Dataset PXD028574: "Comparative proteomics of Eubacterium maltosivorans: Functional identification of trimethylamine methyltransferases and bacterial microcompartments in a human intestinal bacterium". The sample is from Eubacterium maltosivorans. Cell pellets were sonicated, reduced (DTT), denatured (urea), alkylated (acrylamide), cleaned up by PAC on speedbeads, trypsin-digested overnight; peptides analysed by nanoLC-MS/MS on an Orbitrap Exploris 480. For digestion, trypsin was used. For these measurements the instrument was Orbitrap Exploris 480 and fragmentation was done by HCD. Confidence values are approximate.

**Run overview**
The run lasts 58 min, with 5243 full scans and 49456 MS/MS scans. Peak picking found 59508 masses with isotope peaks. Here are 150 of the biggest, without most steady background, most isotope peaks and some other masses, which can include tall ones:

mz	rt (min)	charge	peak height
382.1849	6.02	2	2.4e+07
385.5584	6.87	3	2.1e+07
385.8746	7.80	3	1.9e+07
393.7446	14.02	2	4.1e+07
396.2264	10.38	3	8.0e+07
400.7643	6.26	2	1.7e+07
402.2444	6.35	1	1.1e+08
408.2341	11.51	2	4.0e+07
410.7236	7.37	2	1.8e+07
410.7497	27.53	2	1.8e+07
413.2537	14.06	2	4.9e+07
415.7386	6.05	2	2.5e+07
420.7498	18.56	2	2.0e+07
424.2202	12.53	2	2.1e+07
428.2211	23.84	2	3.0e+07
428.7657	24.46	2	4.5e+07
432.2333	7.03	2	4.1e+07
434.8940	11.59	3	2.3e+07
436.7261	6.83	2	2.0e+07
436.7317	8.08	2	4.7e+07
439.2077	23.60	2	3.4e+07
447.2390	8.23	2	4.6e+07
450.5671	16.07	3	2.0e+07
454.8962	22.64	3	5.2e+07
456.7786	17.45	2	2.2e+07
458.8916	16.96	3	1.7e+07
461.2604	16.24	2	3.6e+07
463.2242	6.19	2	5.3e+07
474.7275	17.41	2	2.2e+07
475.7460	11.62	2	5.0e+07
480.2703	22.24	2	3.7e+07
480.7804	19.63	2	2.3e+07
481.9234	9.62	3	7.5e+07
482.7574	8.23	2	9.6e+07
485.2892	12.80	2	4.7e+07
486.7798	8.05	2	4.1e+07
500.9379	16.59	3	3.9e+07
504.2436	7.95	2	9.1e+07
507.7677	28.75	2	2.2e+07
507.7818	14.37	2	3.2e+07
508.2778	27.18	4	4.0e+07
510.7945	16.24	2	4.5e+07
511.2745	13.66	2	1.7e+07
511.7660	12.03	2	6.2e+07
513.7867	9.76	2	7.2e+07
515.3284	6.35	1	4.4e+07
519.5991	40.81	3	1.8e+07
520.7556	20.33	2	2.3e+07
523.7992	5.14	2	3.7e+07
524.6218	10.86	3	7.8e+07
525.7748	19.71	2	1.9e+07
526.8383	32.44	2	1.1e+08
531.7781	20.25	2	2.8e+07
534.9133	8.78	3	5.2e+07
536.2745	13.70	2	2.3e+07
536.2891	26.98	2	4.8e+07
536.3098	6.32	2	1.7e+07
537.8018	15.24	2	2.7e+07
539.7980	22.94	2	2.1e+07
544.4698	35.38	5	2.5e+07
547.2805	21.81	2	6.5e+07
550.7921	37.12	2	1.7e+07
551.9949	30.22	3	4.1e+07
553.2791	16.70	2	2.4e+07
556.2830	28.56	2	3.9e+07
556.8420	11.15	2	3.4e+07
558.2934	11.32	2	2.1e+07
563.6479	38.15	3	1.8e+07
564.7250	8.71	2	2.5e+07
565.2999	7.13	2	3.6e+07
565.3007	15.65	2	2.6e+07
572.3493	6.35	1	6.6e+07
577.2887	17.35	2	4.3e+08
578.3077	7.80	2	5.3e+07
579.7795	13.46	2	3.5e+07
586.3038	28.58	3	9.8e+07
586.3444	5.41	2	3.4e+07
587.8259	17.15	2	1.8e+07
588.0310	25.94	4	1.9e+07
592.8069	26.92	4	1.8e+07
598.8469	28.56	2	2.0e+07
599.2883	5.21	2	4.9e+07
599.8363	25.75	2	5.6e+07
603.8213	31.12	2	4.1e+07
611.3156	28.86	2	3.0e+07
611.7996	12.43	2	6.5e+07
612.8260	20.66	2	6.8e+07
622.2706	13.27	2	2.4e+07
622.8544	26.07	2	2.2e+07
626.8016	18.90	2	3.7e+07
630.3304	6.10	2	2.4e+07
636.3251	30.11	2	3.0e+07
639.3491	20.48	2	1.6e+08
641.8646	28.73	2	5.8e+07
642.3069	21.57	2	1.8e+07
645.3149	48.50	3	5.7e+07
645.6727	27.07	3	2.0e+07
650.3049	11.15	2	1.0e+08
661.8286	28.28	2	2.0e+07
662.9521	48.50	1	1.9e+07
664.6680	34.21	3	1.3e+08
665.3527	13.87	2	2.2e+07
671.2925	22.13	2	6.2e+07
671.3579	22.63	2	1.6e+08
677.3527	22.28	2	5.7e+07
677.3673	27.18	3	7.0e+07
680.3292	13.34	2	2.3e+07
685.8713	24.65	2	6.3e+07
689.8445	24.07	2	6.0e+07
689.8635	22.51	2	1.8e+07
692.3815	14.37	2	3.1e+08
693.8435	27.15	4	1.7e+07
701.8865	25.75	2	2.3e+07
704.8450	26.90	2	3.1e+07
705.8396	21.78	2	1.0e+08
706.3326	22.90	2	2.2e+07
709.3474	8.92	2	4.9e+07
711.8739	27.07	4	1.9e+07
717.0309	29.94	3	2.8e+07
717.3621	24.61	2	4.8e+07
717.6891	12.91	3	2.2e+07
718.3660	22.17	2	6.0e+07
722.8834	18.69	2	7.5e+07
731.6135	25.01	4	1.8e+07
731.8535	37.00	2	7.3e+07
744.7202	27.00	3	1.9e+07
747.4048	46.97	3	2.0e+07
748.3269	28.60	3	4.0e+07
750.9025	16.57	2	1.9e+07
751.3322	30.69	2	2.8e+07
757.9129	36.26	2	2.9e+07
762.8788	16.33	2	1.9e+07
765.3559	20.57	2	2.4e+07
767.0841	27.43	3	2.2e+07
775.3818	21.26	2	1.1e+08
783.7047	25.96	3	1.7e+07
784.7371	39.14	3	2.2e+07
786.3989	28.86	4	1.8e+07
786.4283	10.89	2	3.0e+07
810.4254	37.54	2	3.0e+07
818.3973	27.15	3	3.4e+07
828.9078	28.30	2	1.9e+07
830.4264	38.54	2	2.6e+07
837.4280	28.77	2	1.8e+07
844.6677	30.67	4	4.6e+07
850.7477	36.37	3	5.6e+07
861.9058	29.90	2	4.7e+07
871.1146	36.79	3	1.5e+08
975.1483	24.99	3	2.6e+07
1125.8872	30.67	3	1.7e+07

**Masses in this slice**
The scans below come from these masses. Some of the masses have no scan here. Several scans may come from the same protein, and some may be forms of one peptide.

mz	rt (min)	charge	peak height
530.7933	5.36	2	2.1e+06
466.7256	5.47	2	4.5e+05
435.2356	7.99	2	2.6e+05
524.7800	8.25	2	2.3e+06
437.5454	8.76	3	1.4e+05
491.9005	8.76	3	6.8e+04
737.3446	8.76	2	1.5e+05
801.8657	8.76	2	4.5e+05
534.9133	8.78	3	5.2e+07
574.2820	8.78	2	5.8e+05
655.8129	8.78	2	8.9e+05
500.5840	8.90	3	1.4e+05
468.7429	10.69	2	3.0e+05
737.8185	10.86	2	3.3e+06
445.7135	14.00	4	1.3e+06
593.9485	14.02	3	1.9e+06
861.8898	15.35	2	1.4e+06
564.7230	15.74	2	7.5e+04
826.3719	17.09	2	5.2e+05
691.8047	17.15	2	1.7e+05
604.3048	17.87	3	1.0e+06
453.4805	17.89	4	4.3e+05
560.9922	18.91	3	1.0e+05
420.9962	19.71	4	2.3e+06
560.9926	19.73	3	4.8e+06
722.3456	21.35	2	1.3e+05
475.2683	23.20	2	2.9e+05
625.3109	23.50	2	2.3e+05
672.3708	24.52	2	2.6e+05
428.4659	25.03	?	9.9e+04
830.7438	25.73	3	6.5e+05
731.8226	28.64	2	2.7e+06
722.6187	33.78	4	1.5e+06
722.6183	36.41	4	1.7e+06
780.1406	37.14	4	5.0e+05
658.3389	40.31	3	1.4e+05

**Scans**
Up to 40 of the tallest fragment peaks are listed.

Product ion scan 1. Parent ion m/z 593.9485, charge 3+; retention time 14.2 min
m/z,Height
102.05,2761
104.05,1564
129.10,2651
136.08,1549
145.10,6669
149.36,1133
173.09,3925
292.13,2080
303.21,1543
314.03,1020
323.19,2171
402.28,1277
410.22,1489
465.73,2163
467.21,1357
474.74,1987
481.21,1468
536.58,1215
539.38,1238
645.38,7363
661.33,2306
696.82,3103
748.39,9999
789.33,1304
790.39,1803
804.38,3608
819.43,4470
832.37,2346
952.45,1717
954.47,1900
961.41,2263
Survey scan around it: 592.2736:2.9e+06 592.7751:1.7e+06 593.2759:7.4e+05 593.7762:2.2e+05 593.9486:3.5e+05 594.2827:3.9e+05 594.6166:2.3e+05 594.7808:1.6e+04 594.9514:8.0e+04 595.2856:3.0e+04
Assigned peaks: 102.05 [imm(E)], 129.10 [y1-H2O], 145.10 [a2], 173.09 [b2], 303.21 [y2], 323.19 [y5^2], 402.28 [y3], 410.22 [y7^2], 465.73 [y8-H2O^2], 474.74 [y8^2], 481.21 [b9^2], 645.38 [y5], 696.82 [y12^2], 748.39 [y6], 804.38 [y14^2], 819.43 [y7], 832.37 [b8], 961.41 [b9]
Likeliest peptide: TASKEEADEACGWVRK [firm, 99%]
From: Triosephosphate isomerase (tpiA, A0A4P9CB37)

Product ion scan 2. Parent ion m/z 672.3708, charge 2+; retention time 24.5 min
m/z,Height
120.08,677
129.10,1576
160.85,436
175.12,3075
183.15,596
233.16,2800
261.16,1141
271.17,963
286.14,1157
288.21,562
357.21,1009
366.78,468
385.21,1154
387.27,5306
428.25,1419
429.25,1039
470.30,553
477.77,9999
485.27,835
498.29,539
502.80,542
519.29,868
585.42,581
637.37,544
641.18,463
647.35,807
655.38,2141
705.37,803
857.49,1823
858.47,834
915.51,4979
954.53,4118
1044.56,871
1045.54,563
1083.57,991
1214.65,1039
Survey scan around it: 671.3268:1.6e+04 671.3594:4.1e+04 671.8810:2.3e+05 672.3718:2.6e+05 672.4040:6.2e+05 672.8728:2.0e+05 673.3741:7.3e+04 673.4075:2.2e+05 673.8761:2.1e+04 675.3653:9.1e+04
Assigned peaks: 120.08 [imm(F)], 175.12 [y1], 233.16 [a2], 261.16 [b2], 429.25 [y8^2], 477.77 [y9^2], 519.29 [y5], 647.35 [y6], 857.49 [y8], 954.53 [y9], 1083.57 [y10]
Likeliest peptide: LFEPPIQASVSR [firm, 99%]
From: UvrD-like helicase C-terminal domain-containing protein (CPZ25_017090, A0A4P9CBG1)
Apparently also in the isolation window: KGLEPILQMTGR [z=2] - 428.25 [b4], 705.37 [y6], 915.51 [y8], 1214.65 [y11]

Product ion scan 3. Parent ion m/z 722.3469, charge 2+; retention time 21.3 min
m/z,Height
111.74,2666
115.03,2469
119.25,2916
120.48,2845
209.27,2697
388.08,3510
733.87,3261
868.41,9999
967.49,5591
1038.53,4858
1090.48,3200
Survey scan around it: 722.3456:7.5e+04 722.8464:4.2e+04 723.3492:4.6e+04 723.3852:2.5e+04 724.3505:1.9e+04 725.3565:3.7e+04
Assigned peaks: 868.41 [y7], 967.49 [y8], 1038.53 [y9]
Likeliest peptide: GNSFAVNESIYSR [good, 90%]
From: Methyltransferase domain-containing protein (CPZ25_009745, A0A4P9CA13)

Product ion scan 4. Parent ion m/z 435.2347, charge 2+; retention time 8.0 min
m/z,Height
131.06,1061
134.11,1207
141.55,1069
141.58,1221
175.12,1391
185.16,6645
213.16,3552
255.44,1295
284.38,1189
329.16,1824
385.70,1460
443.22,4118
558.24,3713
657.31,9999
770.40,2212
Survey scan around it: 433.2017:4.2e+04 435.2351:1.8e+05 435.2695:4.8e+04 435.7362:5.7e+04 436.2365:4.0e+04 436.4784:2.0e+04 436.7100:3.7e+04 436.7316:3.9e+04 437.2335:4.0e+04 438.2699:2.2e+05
Assigned peaks: 175.12 [y1], 185.16 [a2], 213.16 [b2], 329.16 [y5^2], 385.70 [y6^2], 443.22 [y3], 558.24 [y4], 657.31 [y5], 770.40 [y6]
Likeliest peptide: VLVDHMR [firm, 99%]
From: UvrD-like helicase C-terminal domain-containing protein (CPZ25_017090, A0A4P9CBG1)

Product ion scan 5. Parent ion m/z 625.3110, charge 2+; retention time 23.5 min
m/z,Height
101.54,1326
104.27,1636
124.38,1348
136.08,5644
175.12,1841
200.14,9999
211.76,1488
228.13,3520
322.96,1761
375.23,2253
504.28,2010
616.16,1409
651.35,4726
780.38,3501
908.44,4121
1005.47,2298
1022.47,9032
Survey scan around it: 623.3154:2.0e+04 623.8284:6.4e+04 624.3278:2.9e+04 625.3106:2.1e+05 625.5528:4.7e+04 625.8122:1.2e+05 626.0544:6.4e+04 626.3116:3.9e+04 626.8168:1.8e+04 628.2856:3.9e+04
Assigned peaks: 175.12 [y1], 200.14 [a2], 228.13 [b2], 375.23 [y3], 504.28 [y4], 651.35 [y5], 780.38 [y6], 908.44 [y7], 1005.47 [y8-NH3], 1022.47 [y8]
Likeliest peptide: NLNQEFESIR [firm, 99%]
From: Methyltransferase domain-containing protein (CPZ25_009745, A0A4P9CA13)

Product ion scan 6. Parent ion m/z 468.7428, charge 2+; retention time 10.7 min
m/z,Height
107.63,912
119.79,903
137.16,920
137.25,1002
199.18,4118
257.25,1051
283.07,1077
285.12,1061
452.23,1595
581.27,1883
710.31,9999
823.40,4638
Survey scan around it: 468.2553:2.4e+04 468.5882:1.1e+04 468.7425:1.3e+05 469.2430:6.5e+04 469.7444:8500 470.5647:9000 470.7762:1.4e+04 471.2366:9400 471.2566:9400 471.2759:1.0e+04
Assigned peaks: 199.18 [a2], 452.23 [y3], 581.27 [y4], 710.31 [y5], 823.40 [y6]
Likeliest peptide: ILEENYR [firm, 99%]
From: Methyltransferase domain-containing protein (CPZ25_009745, A0A4P9CA13)

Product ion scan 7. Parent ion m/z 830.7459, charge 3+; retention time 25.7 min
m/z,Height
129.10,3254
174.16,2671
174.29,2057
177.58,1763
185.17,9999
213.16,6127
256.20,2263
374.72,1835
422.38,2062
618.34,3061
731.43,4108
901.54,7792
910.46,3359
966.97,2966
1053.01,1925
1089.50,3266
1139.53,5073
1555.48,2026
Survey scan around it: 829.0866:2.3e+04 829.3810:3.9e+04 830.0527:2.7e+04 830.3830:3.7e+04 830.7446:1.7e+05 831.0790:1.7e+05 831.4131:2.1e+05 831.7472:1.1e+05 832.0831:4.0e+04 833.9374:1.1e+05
Assigned peaks: 129.10 [y1-H2O], 185.17 [a2], 213.16 [b2], 618.34 [y5], 731.43 [y6], 901.54 [y8], 966.97 [y18^2], 1139.53 [y21^2]
Likeliest peptide: VLTDENSTNTGDNEVGIIDDLKK [tentative, 60%]
From: Colicin import membrane protein (CPZ25_010640, A0A4P9C8M1), if the peptide is right

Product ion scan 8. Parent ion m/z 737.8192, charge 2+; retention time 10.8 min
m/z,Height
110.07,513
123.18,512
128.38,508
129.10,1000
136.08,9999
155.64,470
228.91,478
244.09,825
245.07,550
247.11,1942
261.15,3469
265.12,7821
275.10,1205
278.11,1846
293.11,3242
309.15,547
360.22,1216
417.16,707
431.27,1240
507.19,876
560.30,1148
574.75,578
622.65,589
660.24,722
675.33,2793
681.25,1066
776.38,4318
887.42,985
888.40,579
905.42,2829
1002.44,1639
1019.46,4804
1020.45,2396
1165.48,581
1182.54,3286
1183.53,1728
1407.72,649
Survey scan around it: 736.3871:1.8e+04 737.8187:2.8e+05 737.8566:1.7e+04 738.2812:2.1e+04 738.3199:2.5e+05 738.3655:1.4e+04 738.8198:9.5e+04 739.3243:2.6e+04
Assigned peaks: 129.10 [y1-H2O], 136.08 [imm(Y)], 244.09 [NE internal], 261.15 [y2], 265.12 [a2], 275.10 [b2-H2O], 278.11 [YN internal], 293.11 [b2], 360.22 [y3], 417.16 [TDEA internal], 431.27 [y4], 560.30 [y5], 675.33 [y6], 681.25 [b5-H2O], 776.38 [y7], 887.42 [y8-H2O], 888.40 [y8-NH3], 905.42 [y8], 1002.44 [y9-NH3], 1019.46 [y9], 1182.54 [y10]
Likeliest peptide: EYYNETDEAVNK [firm, 99%]
From: Triosephosphate isomerase (tpiA, A0A4P9CB37)

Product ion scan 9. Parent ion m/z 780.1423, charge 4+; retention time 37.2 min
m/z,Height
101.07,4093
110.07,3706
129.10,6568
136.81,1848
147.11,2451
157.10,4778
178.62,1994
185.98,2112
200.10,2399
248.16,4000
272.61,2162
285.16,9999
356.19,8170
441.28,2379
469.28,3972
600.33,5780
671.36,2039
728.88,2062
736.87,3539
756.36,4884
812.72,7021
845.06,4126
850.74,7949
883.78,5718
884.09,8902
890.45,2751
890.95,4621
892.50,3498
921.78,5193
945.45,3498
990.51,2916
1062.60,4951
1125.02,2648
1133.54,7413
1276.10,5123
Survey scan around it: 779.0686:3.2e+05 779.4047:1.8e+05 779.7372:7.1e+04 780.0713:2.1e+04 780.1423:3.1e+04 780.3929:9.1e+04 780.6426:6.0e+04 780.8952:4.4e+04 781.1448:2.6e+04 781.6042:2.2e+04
Assigned peaks: 101.07 [imm(Q)], 110.07 [imm(H)], 129.10 [a2], 147.11 [y1], 157.10 [b2], 200.10 [QA internal], 248.16 [y2], 285.16 [b3], 356.19 [b4], 441.28 [a5], 469.28 [b5], 600.33 [y11^2], 671.36 [y13^2], 728.88 [y14^2], 812.72 [y24^3], 850.74 [y25^3], 883.78 [y26^3], 890.45 [y17^2], 890.95 [y17^2 iso1], 892.50 [y8], 1062.60 [y10], 1125.02 [y22-NH3^2], 1133.54 [y22^2]
Likeliest peptide: GVQALVNGLGDDAQHADDAAHGIITTDLTTK [firm, 99%]
From: Arginine biosynthesis bifunctional protein ArgJ (argJ, A0A4P9C6S4)

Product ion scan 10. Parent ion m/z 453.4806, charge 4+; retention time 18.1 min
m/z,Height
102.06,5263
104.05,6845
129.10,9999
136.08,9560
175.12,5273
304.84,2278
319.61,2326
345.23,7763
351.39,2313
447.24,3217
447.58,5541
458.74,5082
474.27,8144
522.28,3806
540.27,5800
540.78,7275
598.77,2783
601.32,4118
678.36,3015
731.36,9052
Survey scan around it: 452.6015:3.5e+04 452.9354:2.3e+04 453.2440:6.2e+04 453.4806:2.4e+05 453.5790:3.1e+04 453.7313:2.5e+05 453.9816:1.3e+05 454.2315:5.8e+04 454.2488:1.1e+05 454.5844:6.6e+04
Assigned peaks: 102.06 [imm(E)], 104.05 [imm(M)], 136.08 [imm(Y)], 175.12 [y1], 345.23 [y3], 458.74 [y9^2], 474.27 [y4], 540.27 [y10^2], 540.78 [b9^2], 601.32 [b5], 731.36 [y7]
Likeliest peptide: KTIEEMYGKDAAEAVR [good, 90%]
From: Triosephosphate isomerase (tpiA, A0A4P9CB37)

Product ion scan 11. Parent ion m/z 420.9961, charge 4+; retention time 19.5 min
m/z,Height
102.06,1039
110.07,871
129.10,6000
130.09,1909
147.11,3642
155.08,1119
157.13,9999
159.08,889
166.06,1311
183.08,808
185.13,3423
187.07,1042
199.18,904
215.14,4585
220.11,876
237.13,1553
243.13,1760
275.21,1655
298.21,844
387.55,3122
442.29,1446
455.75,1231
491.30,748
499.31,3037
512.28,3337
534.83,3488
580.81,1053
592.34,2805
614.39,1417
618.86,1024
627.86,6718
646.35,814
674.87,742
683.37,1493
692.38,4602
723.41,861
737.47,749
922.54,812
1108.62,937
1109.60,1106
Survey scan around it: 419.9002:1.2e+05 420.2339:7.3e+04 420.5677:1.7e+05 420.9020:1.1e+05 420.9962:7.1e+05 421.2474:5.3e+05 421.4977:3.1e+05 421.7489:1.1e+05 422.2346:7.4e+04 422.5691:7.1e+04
Assigned peaks: 102.06 [imm(E)], 129.10 [y1-H2O], 130.09 [y1-NH3], 147.11 [y1], 157.13 [a2], 159.08 [AD-CO internal], 185.13 [b2], 187.07 [AD internal], 215.14 [LE-CO internal], 243.13 [LE internal], 275.21 [y2], 298.21 [b3], 442.29 [y7^2], 499.31 [y8^2], 512.28 [b14^3], 534.83 [y9^2], 592.34 [y10^2], 614.39 [y5], 618.86 [y11-H2O^2], 627.86 [y11^2], 683.37 [y12-H2O^2], 692.38 [y12^2]
Likeliest peptide: ALLEADANLRPELKK [firm, 99%]
From: Small ribosomal subunit protein uS9 (rpsI, A0A4P9CA95)

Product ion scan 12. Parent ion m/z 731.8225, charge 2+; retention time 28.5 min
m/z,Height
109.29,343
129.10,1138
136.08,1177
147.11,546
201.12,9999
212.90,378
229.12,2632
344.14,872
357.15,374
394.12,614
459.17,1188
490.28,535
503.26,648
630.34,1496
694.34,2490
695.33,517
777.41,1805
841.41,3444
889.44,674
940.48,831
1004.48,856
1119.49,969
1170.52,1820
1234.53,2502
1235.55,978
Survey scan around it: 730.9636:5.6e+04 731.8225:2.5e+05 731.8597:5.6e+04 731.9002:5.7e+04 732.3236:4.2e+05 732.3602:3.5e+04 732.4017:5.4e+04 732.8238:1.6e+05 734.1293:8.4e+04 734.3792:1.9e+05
Assigned peaks: 129.10 [y1-H2O], 136.08 [imm(Y)], 147.11 [y1], 201.12 [a2], 229.12 [b2], 344.14 [b3], 394.12 [DDY internal], 459.17 [b4], 490.28 [y4], 630.34 [y6-CH4SO], 694.34 [y6], 777.41 [y7-CH4SO], 841.41 [y7], 940.48 [y8-CH4SO], 1004.48 [y8], 1119.49 [y9], 1170.52 [y10-CH4SO], 1234.53 [y10]
Likeliest peptide: DIDDYFGM[Oxidation]ETLK [firm, 99%]
From: Small ribosomal subunit protein uS9 (rpsI, A0A4P9CA95)

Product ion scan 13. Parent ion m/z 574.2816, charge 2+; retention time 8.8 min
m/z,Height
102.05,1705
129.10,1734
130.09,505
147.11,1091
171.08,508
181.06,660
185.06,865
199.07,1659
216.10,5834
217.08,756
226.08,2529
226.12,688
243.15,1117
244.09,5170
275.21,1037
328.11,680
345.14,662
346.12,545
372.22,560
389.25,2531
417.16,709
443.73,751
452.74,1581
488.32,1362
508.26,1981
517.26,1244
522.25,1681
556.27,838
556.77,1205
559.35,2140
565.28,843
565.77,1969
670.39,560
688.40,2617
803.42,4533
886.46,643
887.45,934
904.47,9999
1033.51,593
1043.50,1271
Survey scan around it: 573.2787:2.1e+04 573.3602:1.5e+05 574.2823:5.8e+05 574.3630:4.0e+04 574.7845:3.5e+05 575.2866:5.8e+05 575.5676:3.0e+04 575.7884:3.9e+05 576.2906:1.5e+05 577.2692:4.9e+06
Assigned peaks: 102.05 [imm(E)], 129.10 [y1-H2O], 130.09 [y1-NH3], 147.11 [y1], 199.07 [TD-H2O internal], 216.10 [a2], 217.08 [TD internal], 226.08 [b2-H2O], 243.15 [NK internal], 244.09 [b2], 275.21 [y2], 328.11 [b3-NH3], 345.14 [b3], 346.12 [ETD internal], 372.22 [y3-NH3], 389.25 [y3], 417.16 [TDEA internal], 443.73 [y8-H2O^2], 452.74 [y8^2], 488.32 [y4], 508.26 [y9-H2O^2], 517.26 [y9^2], 559.35 [y5], 565.28 [precursor-H2O^2], 565.77 [precursor-NH3^2], 670.39 [y6-H2O], 688.40 [y6], 803.42 [y7], 886.46 [y8-H2O], 887.45 [y8-NH3], 904.47 [y8], 1033.51 [y9]
Likeliest peptide: NETDEAVNKK [firm, 99%]
From: Triosephosphate isomerase (tpiA, A0A4P9CB37)

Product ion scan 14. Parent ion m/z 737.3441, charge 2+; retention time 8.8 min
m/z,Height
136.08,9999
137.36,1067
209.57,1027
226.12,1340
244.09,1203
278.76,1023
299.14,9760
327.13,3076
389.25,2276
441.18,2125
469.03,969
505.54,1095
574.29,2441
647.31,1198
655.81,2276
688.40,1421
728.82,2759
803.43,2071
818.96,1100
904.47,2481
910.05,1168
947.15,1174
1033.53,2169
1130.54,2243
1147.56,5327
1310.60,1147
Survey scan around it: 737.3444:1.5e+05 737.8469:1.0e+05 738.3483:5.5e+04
Compared with scan 13, this peptide measures about 326.12 Da heavier. The two peak together, so the shorter may have broken off the longer in the ion source. The peaks in common include that scan's y3, y6, y7, y8 and y9.
Assigned peaks: 136.08 [imm(Y)], 244.09 [NE internal], 299.14 [a2], 327.13 [b2], 389.25 [y3], 441.18 [b3], 574.29 [y10^2], 647.31 [y11-NH3^2], 655.81 [y11^2], 688.40 [y6], 728.82 [precursor-NH3^2], 803.43 [y7], 904.47 [y8], 1033.53 [y9], 1130.54 [y10-NH3], 1147.56 [y10], 1310.60 [y11]
Likeliest peptide: YYNETDEAVNKK [firm, 99%]
From: Triosephosphate isomerase (tpiA, A0A4P9CB37)

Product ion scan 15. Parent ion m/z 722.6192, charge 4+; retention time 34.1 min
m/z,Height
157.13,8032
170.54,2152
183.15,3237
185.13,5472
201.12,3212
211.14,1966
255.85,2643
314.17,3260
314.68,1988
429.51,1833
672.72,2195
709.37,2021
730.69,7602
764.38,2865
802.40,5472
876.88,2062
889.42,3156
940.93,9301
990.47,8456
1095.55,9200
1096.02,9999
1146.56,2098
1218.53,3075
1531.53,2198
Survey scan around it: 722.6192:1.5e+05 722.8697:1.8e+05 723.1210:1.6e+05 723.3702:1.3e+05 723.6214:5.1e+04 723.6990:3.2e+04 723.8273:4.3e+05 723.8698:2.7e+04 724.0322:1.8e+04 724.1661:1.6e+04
Assigned peaks: 157.13 [a2], 183.15 [PI-CO internal], 185.13 [b2], 201.12 [y2-NH3], 211.14 [PI internal], 314.17 [b3], 709.37 [y13^2], 730.69 [y20^3], 764.38 [y21^3], 802.40 [y15^2], 889.42 [y16^2], 940.93 [y17^2], 990.47 [y18^2], 1095.55 [y20^2]
Likeliest peptide: ALELGLTPIVCC[Propionamide]GETLEEREGGKAEAK [tentative, 40%]
From: Triosephosphate isomerase (tpiA, A0A4P9CB37), if the peptide is right

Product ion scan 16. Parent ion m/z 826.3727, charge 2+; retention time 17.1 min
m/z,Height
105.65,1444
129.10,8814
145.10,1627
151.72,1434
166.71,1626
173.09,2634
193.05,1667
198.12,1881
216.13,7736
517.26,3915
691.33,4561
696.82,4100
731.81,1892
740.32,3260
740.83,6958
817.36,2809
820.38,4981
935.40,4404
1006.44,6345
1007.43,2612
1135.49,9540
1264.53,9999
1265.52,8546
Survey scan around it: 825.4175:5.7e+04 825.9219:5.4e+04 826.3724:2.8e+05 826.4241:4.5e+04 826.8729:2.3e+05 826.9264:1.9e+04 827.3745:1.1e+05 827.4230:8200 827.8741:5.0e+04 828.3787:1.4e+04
Compared with scan 1, this peptide measures about 128.09 Da lighter. Shared peaks include that scan's b2. Moved by the same mass, divided by the ion's charge: that scan's y7 to 691.33 (y6 here), y14^2 to 740.32 (y13^2 here).
Assigned peaks: 145.10 [a2], 173.09 [b2], 198.12 [SK-H2O internal], 216.13 [SK internal], 517.26 [b5], 691.33 [y6], 696.82 [y12^2], 731.81 [y13-NH3^2], 740.32 [y13^2], 817.36 [precursor-H2O^2], 820.38 [y7], 935.40 [y8], 1006.44 [y9], 1135.49 [y10], 1264.53 [y11]
Likeliest peptide: TASKEEADEACGWVR [firm, 99%]
From: Triosephosphate isomerase (tpiA, A0A4P9CB37)

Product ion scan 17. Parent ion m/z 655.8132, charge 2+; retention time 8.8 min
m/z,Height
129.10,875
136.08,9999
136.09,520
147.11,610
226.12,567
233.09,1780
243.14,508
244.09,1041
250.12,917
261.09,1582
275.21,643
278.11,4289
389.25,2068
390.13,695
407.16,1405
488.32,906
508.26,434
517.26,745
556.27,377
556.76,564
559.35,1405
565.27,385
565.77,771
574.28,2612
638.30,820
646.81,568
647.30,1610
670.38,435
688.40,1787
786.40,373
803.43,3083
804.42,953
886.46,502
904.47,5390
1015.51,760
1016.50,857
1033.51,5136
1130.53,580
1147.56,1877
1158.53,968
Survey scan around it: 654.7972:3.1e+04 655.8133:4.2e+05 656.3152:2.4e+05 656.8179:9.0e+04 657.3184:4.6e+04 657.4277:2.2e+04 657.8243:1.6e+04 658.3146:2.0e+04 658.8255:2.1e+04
Relative to scan 14, this peptide measures about 163.06 Da lighter. The two peak together, so the shorter may have broken off the longer in the ion source. Shared peaks include that scan's y3, y6, y7, y8, y9, y10 and y10^2. Moved by the same mass: that scan's b3 to 278.11 (b2 here).
Assigned peaks: 129.10 [y1-H2O], 136.08 [imm(Y)], 147.11 [y1], 243.14 [NK internal], 244.09 [NE internal], 250.12 [a2], 261.09 [b2-NH3], 275.21 [y2], 278.11 [b2], 389.25 [y3], 390.13 [b3-NH3], 407.16 [b3], 488.32 [y4], 517.26 [y9^2], 559.35 [y5], 565.27 [y10-H2O^2], 565.77 [y10-NH3^2], 574.28 [y10^2], 646.81 [precursor-H2O^2], 647.30 [precursor-NH3^2], 670.38 [y6-H2O], 688.40 [y6], 786.40 [y7-NH3], 803.43 [y7], 886.46 [y8-H2O], 904.47 [y8], 1015.51 [y9-H2O], 1033.51 [y9], 1130.53 [y10-NH3], 1147.56 [y10]
Likeliest peptide: YNETDEAVNKK [firm, 99%]
From: Triosephosphate isomerase (tpiA, A0A4P9CB37)

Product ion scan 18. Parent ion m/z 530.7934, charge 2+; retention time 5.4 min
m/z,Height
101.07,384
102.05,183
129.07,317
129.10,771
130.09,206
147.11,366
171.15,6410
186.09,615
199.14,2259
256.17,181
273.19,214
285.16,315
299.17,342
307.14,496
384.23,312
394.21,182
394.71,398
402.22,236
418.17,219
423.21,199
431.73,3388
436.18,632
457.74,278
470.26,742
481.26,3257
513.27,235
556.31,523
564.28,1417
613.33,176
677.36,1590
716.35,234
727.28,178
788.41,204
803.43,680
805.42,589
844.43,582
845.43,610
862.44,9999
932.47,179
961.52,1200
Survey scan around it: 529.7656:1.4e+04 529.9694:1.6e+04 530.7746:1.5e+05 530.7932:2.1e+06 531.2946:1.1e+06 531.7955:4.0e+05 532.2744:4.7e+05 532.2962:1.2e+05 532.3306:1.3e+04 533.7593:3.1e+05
Assigned peaks: 101.07 [imm(Q)], 102.05 [imm(E)], 129.10 [y1-H2O], 130.09 [y1-NH3], 147.11 [y1], 171.15 [a2], 186.09 [GQ internal], 199.14 [b2], 256.17 [b3], 285.16 [VGQ internal], 299.17 [GQI internal], 307.14 [y3], 384.23 [b4], 394.21 [y7-H2O^2], 394.71 [y7-NH3^2], 418.17 [y4-H2O], 423.21 [y8-NH3^2], 431.73 [y8^2], 436.18 [y4], 457.74 [b9^2], 481.26 [y9^2], 564.28 [y5], 677.36 [y6], 805.42 [y7], 844.43 [y8-H2O], 862.44 [y8], 961.52 [y9]
Likeliest peptide: VVGQIKEGCK [firm, 99%]
From: Triosephosphate isomerase (tpiA, A0A4P9CB37)

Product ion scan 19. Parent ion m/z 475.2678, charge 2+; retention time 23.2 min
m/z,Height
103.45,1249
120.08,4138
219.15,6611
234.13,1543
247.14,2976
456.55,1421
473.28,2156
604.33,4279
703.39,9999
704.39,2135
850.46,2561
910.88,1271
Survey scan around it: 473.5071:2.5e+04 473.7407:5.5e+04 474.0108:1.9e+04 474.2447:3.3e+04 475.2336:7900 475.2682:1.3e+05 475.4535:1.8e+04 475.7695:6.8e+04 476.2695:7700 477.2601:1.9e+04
Assigned peaks: 120.08 [imm(F)], 219.15 [a2], 247.14 [b2], 473.28 [y4], 604.33 [y5], 703.39 [y6], 850.46 [y7]
Likeliest peptide: VFVMNAIR [firm, 99%]
From: Diol dehydratase reactivase subunit alpha (CPZ25_010705, A0A4P9CAF4)

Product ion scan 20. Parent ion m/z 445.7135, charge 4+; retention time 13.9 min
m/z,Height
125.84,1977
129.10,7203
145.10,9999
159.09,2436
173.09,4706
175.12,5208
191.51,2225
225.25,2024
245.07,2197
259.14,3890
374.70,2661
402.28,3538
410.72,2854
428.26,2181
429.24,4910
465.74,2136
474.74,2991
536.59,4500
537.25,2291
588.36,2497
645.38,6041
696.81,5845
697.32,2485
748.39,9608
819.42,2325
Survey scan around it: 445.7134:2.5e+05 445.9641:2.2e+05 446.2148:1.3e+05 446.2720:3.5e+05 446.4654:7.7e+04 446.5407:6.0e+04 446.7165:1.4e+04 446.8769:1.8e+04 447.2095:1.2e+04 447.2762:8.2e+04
The same neutral mass as scan 1, in a different charge state and at about the same time. Recurring here: scan 1's b2, y3, y5, y6, y7, y8^2 and y12^2.
Assigned peaks: 129.10 [y1-H2O], 145.10 [a2], 159.09 [imm(W)], 173.09 [b2], 245.07 [DE internal], 374.70 [y6^2], 402.28 [y3], 465.74 [y8-H2O^2], 474.74 [y8^2], 536.59 [y14^3], 588.36 [y4], 645.38 [y5], 696.81 [y12^2], 748.39 [y6], 819.42 [y7]
Likeliest peptide: TASKEEADEACGWVRK [firm, 99%]
From: Triosephosphate isomerase (tpiA, A0A4P9CB37)

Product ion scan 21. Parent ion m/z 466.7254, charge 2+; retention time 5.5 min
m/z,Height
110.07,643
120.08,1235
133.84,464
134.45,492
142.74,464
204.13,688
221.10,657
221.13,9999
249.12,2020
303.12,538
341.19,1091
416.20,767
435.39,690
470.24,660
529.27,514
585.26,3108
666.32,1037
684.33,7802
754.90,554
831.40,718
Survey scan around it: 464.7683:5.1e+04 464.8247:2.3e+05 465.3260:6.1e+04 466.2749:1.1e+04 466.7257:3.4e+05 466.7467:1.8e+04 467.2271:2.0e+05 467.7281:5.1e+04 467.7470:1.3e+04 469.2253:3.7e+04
Assigned peaks: 110.07 [imm(H)], 120.08 [imm(F)], 204.13 [y2], 221.13 [a2], 249.12 [b2], 341.19 [y3], 416.20 [y7^2], 470.24 [y4], 585.26 [y5], 666.32 [y6-H2O], 684.33 [y6], 831.40 [y7]
Likeliest peptide: TFVDEHGK [firm, 99%]
From: UvrD-like helicase C-terminal domain-containing protein (CPZ25_017090, A0A4P9CBG1)

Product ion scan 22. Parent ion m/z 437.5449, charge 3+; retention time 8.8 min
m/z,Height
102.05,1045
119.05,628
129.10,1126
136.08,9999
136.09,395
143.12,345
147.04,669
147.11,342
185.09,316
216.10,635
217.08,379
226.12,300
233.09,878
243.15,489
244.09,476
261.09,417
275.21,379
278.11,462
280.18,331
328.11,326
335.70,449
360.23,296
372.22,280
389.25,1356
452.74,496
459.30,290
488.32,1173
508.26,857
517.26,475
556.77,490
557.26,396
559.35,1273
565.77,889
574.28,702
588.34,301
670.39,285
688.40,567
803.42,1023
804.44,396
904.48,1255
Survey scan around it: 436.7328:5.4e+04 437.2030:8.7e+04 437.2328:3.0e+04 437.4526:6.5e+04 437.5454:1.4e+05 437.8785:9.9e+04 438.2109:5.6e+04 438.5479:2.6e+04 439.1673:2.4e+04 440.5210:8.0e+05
The same neutral mass as scan 17, in a different charge state and at about the same time. Shared peaks include scan 17's y3, y4, y5, y6, y7, y8, y9^2 and y10^2.
Assigned peaks: 102.05 [imm(E)], 129.10 [y1-H2O], 136.08 [imm(Y)], 147.11 [y1], 216.10 [NE-CO internal], 217.08 [TD internal], 243.15 [NK internal], 244.09 [NE internal], 261.09 [b2-NH3], 275.21 [y2], 278.11 [b2], 280.18 [y5^2], 335.70 [y6-H2O^2], 372.22 [y3-NH3], 389.25 [y3], 452.74 [y8^2], 488.32 [y4], 508.26 [y9-H2O^2], 517.26 [y9^2], 559.35 [y5], 565.77 [y10-NH3^2], 574.28 [y10^2], 670.39 [y6-H2O], 688.40 [y6], 803.42 [y7], 904.48 [y8]
Likeliest peptide: YNETDEAVNKK [firm, 99%]
From: Triosephosphate isomerase (tpiA, A0A4P9CB37)

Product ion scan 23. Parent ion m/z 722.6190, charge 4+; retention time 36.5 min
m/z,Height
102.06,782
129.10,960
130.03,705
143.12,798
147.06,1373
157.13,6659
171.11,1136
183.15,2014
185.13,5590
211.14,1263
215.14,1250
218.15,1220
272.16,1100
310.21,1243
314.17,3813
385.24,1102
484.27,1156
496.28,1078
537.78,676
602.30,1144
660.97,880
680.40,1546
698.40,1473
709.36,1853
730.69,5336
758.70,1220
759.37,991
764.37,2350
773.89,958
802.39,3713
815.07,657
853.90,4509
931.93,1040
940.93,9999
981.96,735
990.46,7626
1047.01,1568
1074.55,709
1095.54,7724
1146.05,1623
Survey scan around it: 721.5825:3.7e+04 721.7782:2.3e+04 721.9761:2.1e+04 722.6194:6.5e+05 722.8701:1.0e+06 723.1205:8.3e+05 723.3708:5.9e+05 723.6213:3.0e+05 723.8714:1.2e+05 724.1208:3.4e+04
Assigned peaks: 102.06 [imm(E)], 129.10 [y1-H2O], 143.12 [LG-CO internal], 157.13 [a2], 171.11 [LG internal], 183.15 [PI-CO internal], 185.13 [b2], 211.14 [PI internal], 215.14 [LT internal], 218.15 [y2], 272.16 [GLT internal], 310.21 [PIV internal], 314.17 [b3], 385.24 [LGLT internal], 484.27 [b5], 537.78 [y10^2], 602.30 [y11^2], 680.40 [b7-H2O], 698.40 [b7], 709.36 [y13^2], 730.69 [y20^3], 764.37 [y21^3], 773.89 [y14^2], 802.39 [y15^2], 853.90 [y16^2], 931.93 [y17-H2O^2], 940.93 [y17^2], 981.96 [y18-NH3^2], 990.46 [y18^2], 1047.01 [y19^2], 1074.55 [y10], 1095.54 [y20^2], 1146.05 [y21^2]
Likeliest peptide: ALELGLTPIVC[Propionamide]CGETLEEREGGKAEAK [good, 90%]
From: Triosephosphate isomerase (tpiA, A0A4P9CB37)

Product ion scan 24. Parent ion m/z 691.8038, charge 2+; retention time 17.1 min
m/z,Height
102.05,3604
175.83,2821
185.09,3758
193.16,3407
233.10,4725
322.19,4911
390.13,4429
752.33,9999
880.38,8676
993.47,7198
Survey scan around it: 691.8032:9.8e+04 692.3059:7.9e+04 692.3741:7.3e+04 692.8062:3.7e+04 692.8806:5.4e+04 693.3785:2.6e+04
Assigned peaks: 102.05 [a1], 233.10 [a2], 322.19 [y2], 390.13 [b3], 752.33 [y6], 880.38 [y7], 993.47 [y8]
Likeliest peptide: EMELQNNSDFR [good, 90%]
From: UvrD-like helicase C-terminal domain-containing protein (CPZ25_017090, A0A4P9CBG1)

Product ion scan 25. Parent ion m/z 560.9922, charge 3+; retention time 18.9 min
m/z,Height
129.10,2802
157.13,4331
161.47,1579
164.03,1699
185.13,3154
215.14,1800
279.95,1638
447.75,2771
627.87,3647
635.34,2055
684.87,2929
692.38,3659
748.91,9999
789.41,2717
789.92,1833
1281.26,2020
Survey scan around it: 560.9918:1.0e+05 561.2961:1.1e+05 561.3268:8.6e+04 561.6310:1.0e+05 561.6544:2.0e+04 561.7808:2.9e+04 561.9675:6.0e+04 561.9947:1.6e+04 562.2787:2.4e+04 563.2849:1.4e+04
The same neutral mass as scan 11, in a different charge state. The peaks in common include scan 11's b2, y11^2 and y12^2.
Assigned peaks: 129.10 [y1-H2O], 157.13 [a2], 185.13 [b2], 627.87 [y11^2], 692.38 [y12^2], 748.91 [y13^2]
Likeliest peptide: ALLEADANLRPELKK [tentative, 60%]
From: Small ribosomal subunit protein uS9 (rpsI, A0A4P9CA95), if the peptide is right

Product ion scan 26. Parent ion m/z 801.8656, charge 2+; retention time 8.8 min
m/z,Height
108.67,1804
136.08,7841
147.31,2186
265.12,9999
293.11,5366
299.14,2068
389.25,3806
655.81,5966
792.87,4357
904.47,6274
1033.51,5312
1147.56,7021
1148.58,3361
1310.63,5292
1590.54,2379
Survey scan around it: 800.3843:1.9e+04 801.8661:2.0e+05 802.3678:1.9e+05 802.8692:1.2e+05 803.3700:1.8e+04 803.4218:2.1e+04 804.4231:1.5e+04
Compared with scan 8, the neutral mass is about 128.09 Da heavier. Recurring here: scan 8's b2. Moved by the same mass: scan 8's y2 to 389.25 (y3 here), y7 to 904.47 (y8 here), y8 to 1033.51 (y9 here), y9 to 1147.56 (y10 here), y10 to 1310.63 (y11 here).
Assigned peaks: 136.08 [imm(Y)], 265.12 [a2], 293.11 [b2], 389.25 [y3], 655.81 [y11^2], 792.87 [precursor-H2O^2], 904.47 [y8], 1033.51 [y9], 1147.56 [y10], 1310.63 [y11]
Likeliest peptide: EYYNETDEAVNKK [good, 90%]
From: Triosephosphate isomerase (tpiA, A0A4P9CB37)

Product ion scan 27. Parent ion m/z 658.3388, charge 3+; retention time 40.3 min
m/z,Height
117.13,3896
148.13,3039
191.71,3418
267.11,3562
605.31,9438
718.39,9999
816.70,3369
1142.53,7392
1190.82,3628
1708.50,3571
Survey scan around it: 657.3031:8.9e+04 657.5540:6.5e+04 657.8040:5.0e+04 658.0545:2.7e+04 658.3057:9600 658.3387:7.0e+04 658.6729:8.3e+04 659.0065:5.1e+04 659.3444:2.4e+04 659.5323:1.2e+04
Assigned peaks: 605.31 [y5], 718.39 [y6], 1142.53 [b11]
Likeliest peptide: KAEVNVDEGAEIIMDAIR [tentative, 60%]
From: Diol dehydratase reactivase subunit alpha (CPZ25_010705, A0A4P9CAF4), if the peptide is right

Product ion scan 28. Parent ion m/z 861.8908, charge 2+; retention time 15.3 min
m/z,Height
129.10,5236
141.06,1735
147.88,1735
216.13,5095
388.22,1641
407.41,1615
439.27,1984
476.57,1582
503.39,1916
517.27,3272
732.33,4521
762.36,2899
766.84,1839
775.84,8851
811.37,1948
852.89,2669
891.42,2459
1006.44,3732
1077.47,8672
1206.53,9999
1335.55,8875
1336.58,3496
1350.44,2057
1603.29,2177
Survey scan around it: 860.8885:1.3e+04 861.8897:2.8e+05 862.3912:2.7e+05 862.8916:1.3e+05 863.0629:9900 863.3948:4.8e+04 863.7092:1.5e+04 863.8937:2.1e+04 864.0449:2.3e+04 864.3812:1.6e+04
Relative to scan 16, this peptide measures about 71.04 Da heavier. Shared peaks include that scan's b5. Shifted by that mass: that scan's y6 to 762.36, y7 to 891.42, y8 to 1006.44, y9 to 1077.47, y10 to 1206.53.
Assigned peaks: 216.13 [SK internal], 388.22 [b4], 517.27 [b5], 732.33 [y12^2], 762.36 [y6], 766.84 [y13-H2O^2], 775.84 [y13^2], 811.37 [y14^2], 852.89 [precursor-H2O^2], 891.42 [y7], 1006.44 [y8], 1077.47 [y9], 1206.53 [y10], 1335.55 [y11]
Likeliest peptide: TASKEEADEAC[Propionamide]GWVR [fair, 65%]
From: Triosephosphate isomerase (tpiA, A0A4P9CB37), if the peptide is right

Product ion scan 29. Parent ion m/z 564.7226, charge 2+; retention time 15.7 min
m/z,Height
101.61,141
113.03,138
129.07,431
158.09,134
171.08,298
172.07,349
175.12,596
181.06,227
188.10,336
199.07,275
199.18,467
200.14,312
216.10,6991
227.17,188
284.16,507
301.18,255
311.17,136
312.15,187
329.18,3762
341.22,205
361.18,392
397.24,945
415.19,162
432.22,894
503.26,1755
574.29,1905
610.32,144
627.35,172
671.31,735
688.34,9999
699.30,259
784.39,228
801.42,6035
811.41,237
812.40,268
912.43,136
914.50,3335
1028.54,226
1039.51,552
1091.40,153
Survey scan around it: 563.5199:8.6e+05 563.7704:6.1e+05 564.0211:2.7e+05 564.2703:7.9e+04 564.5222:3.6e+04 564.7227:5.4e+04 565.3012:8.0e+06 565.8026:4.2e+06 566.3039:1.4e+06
Assigned peaks: no assignments
Likeliest peptide: no reliable match
Some peaks fit a peptide that may have been co-isolated: TNLINAAAGER [z=2] - 175.12 [y1], 216.10 [b2], 329.18 [b3], 361.18 [y3], 432.22 [y4], 503.26 [y5], 574.29 [y6], 627.35 [b6], 688.34 [y7], 801.42 [y8], 914.50 [y9]

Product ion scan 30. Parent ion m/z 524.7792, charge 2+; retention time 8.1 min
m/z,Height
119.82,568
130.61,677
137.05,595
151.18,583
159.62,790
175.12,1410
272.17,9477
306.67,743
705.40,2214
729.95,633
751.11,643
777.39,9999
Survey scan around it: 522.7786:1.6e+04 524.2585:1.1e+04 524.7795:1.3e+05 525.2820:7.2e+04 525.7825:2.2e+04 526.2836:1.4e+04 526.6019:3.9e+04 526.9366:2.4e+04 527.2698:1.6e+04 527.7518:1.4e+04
Assigned peaks: 175.12 [y1], 272.17 [y2], 777.39 [b7]
Likeliest peptide: AGYLTRDPR [good, 90%]
From: Small ribosomal subunit protein uS9 (rpsI, A0A4P9CA95)

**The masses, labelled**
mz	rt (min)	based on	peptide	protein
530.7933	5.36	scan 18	VVGQIKEGCK	tpiA
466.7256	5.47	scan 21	TFVDEHGK	UvrD-like helicase C-terminal domain-containing protein (A0A4P9CBG1)
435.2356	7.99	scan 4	VLVDHMR	UvrD-like helicase C-terminal domain-containing protein (A0A4P9CBG1)
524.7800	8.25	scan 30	AGYLTRDPR	rpsI
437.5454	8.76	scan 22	YNETDEAVNKK	tpiA
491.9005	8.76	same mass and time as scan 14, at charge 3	YYNETDEAVNKK	tpiA
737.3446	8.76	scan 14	YYNETDEAVNKK	tpiA
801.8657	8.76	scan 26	EYYNETDEAVNKK	tpiA
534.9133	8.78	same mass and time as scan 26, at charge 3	EYYNETDEAVNKK	tpiA
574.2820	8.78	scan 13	NETDEAVNKK	tpiA
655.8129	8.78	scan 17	YNETDEAVNKK	tpiA
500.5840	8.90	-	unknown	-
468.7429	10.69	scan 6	ILEENYR	Methyltransferase domain-containing protein (A0A4P9CA13)
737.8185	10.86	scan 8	EYYNETDEAVNK	tpiA
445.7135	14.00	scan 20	TASKEEADEACGWVRK	tpiA
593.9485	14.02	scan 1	TASKEEADEACGWVRK	tpiA
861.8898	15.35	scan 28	TASKEEADEAC[Propionamide]GWVR (uncertain)	tpiA, if the peptide is right
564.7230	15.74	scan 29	unknown	-
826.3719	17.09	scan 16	TASKEEADEACGWVR	tpiA
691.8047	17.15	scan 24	EMELQNNSDFR	UvrD-like helicase C-terminal domain-containing protein (A0A4P9CBG1)
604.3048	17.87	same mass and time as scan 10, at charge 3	KTIEEMYGKDAAEAVR	tpiA
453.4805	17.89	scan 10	KTIEEMYGKDAAEAVR	tpiA
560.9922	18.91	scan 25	ALLEADANLRPELKK (uncertain)	rpsI, if the peptide is right
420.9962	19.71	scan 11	ALLEADANLRPELKK	rpsI
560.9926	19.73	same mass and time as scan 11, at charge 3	ALLEADANLRPELKK	rpsI
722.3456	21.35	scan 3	GNSFAVNESIYSR	Methyltransferase domain-containing protein (A0A4P9CA13)
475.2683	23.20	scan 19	VFVMNAIR	Diol dehydratase reactivase subunit alpha (A0A4P9CAF4)
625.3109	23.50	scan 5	NLNQEFESIR	Methyltransferase domain-containing protein (A0A4P9CA13)
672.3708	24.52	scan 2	LFEPPIQASVSR	UvrD-like helicase C-terminal domain-containing protein (A0A4P9CBG1)
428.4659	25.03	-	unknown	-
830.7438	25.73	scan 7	VLTDENSTNTGDNEVGIIDDLKK (uncertain)	Colicin import membrane protein (A0A4P9C8M1), if the peptide is right
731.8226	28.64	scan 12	DIDDYFGM[Oxidation]ETLK	rpsI
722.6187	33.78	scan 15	ALELGLTPIVCC[Propionamide]GETLEEREGGKAEAK (only a guess)	tpiA, if the peptide is right
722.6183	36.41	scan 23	ALELGLTPIVC[Propionamide]CGETLEEREGGKAEAK	tpiA
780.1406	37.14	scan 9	GVQALVNGLGDDAQHADDAAHGIITTDLTTK	argJ
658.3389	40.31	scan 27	KAEVNVDEGAEIIMDAIR (uncertain)	Diol dehydratase reactivase subunit alpha (A0A4P9CAF4), if the peptide is right

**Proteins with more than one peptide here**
- Scans 1, 8, 10, 13, 14, 16, 17, 18, 20, 22, 23 and 26: 10 peptides of Triosephosphate isomerase (tpiA, A0A4P9CB37). These scans cover residues 100-112, 116-152 and 175-205 of its 246 residues. Scans 15 and 28 may belong here too.
- Scans 2, 4, 21 and 24: 4 peptides of UvrD-like helicase C-terminal domain-containing protein (CPZ25_017090, A0A4P9CBG1). These scans cover residues 82-89, 604-614, 754-765 and 870-876 of its 1119 residues.
- Scans 3, 5 and 6: 3 peptides of Methyltransferase domain-containing protein (CPZ25_009745, A0A4P9CA13). These scans cover residues 572-584 and 705-721 of its 1697 residues.
- Scans 11, 12 and 30: 3 peptides of Small ribosomal subunit protein uS9 (rpsI, A0A4P9CA95). These scans cover residues 34-45 and 86-109 of its 130 residues. Scan 25 may belong here too.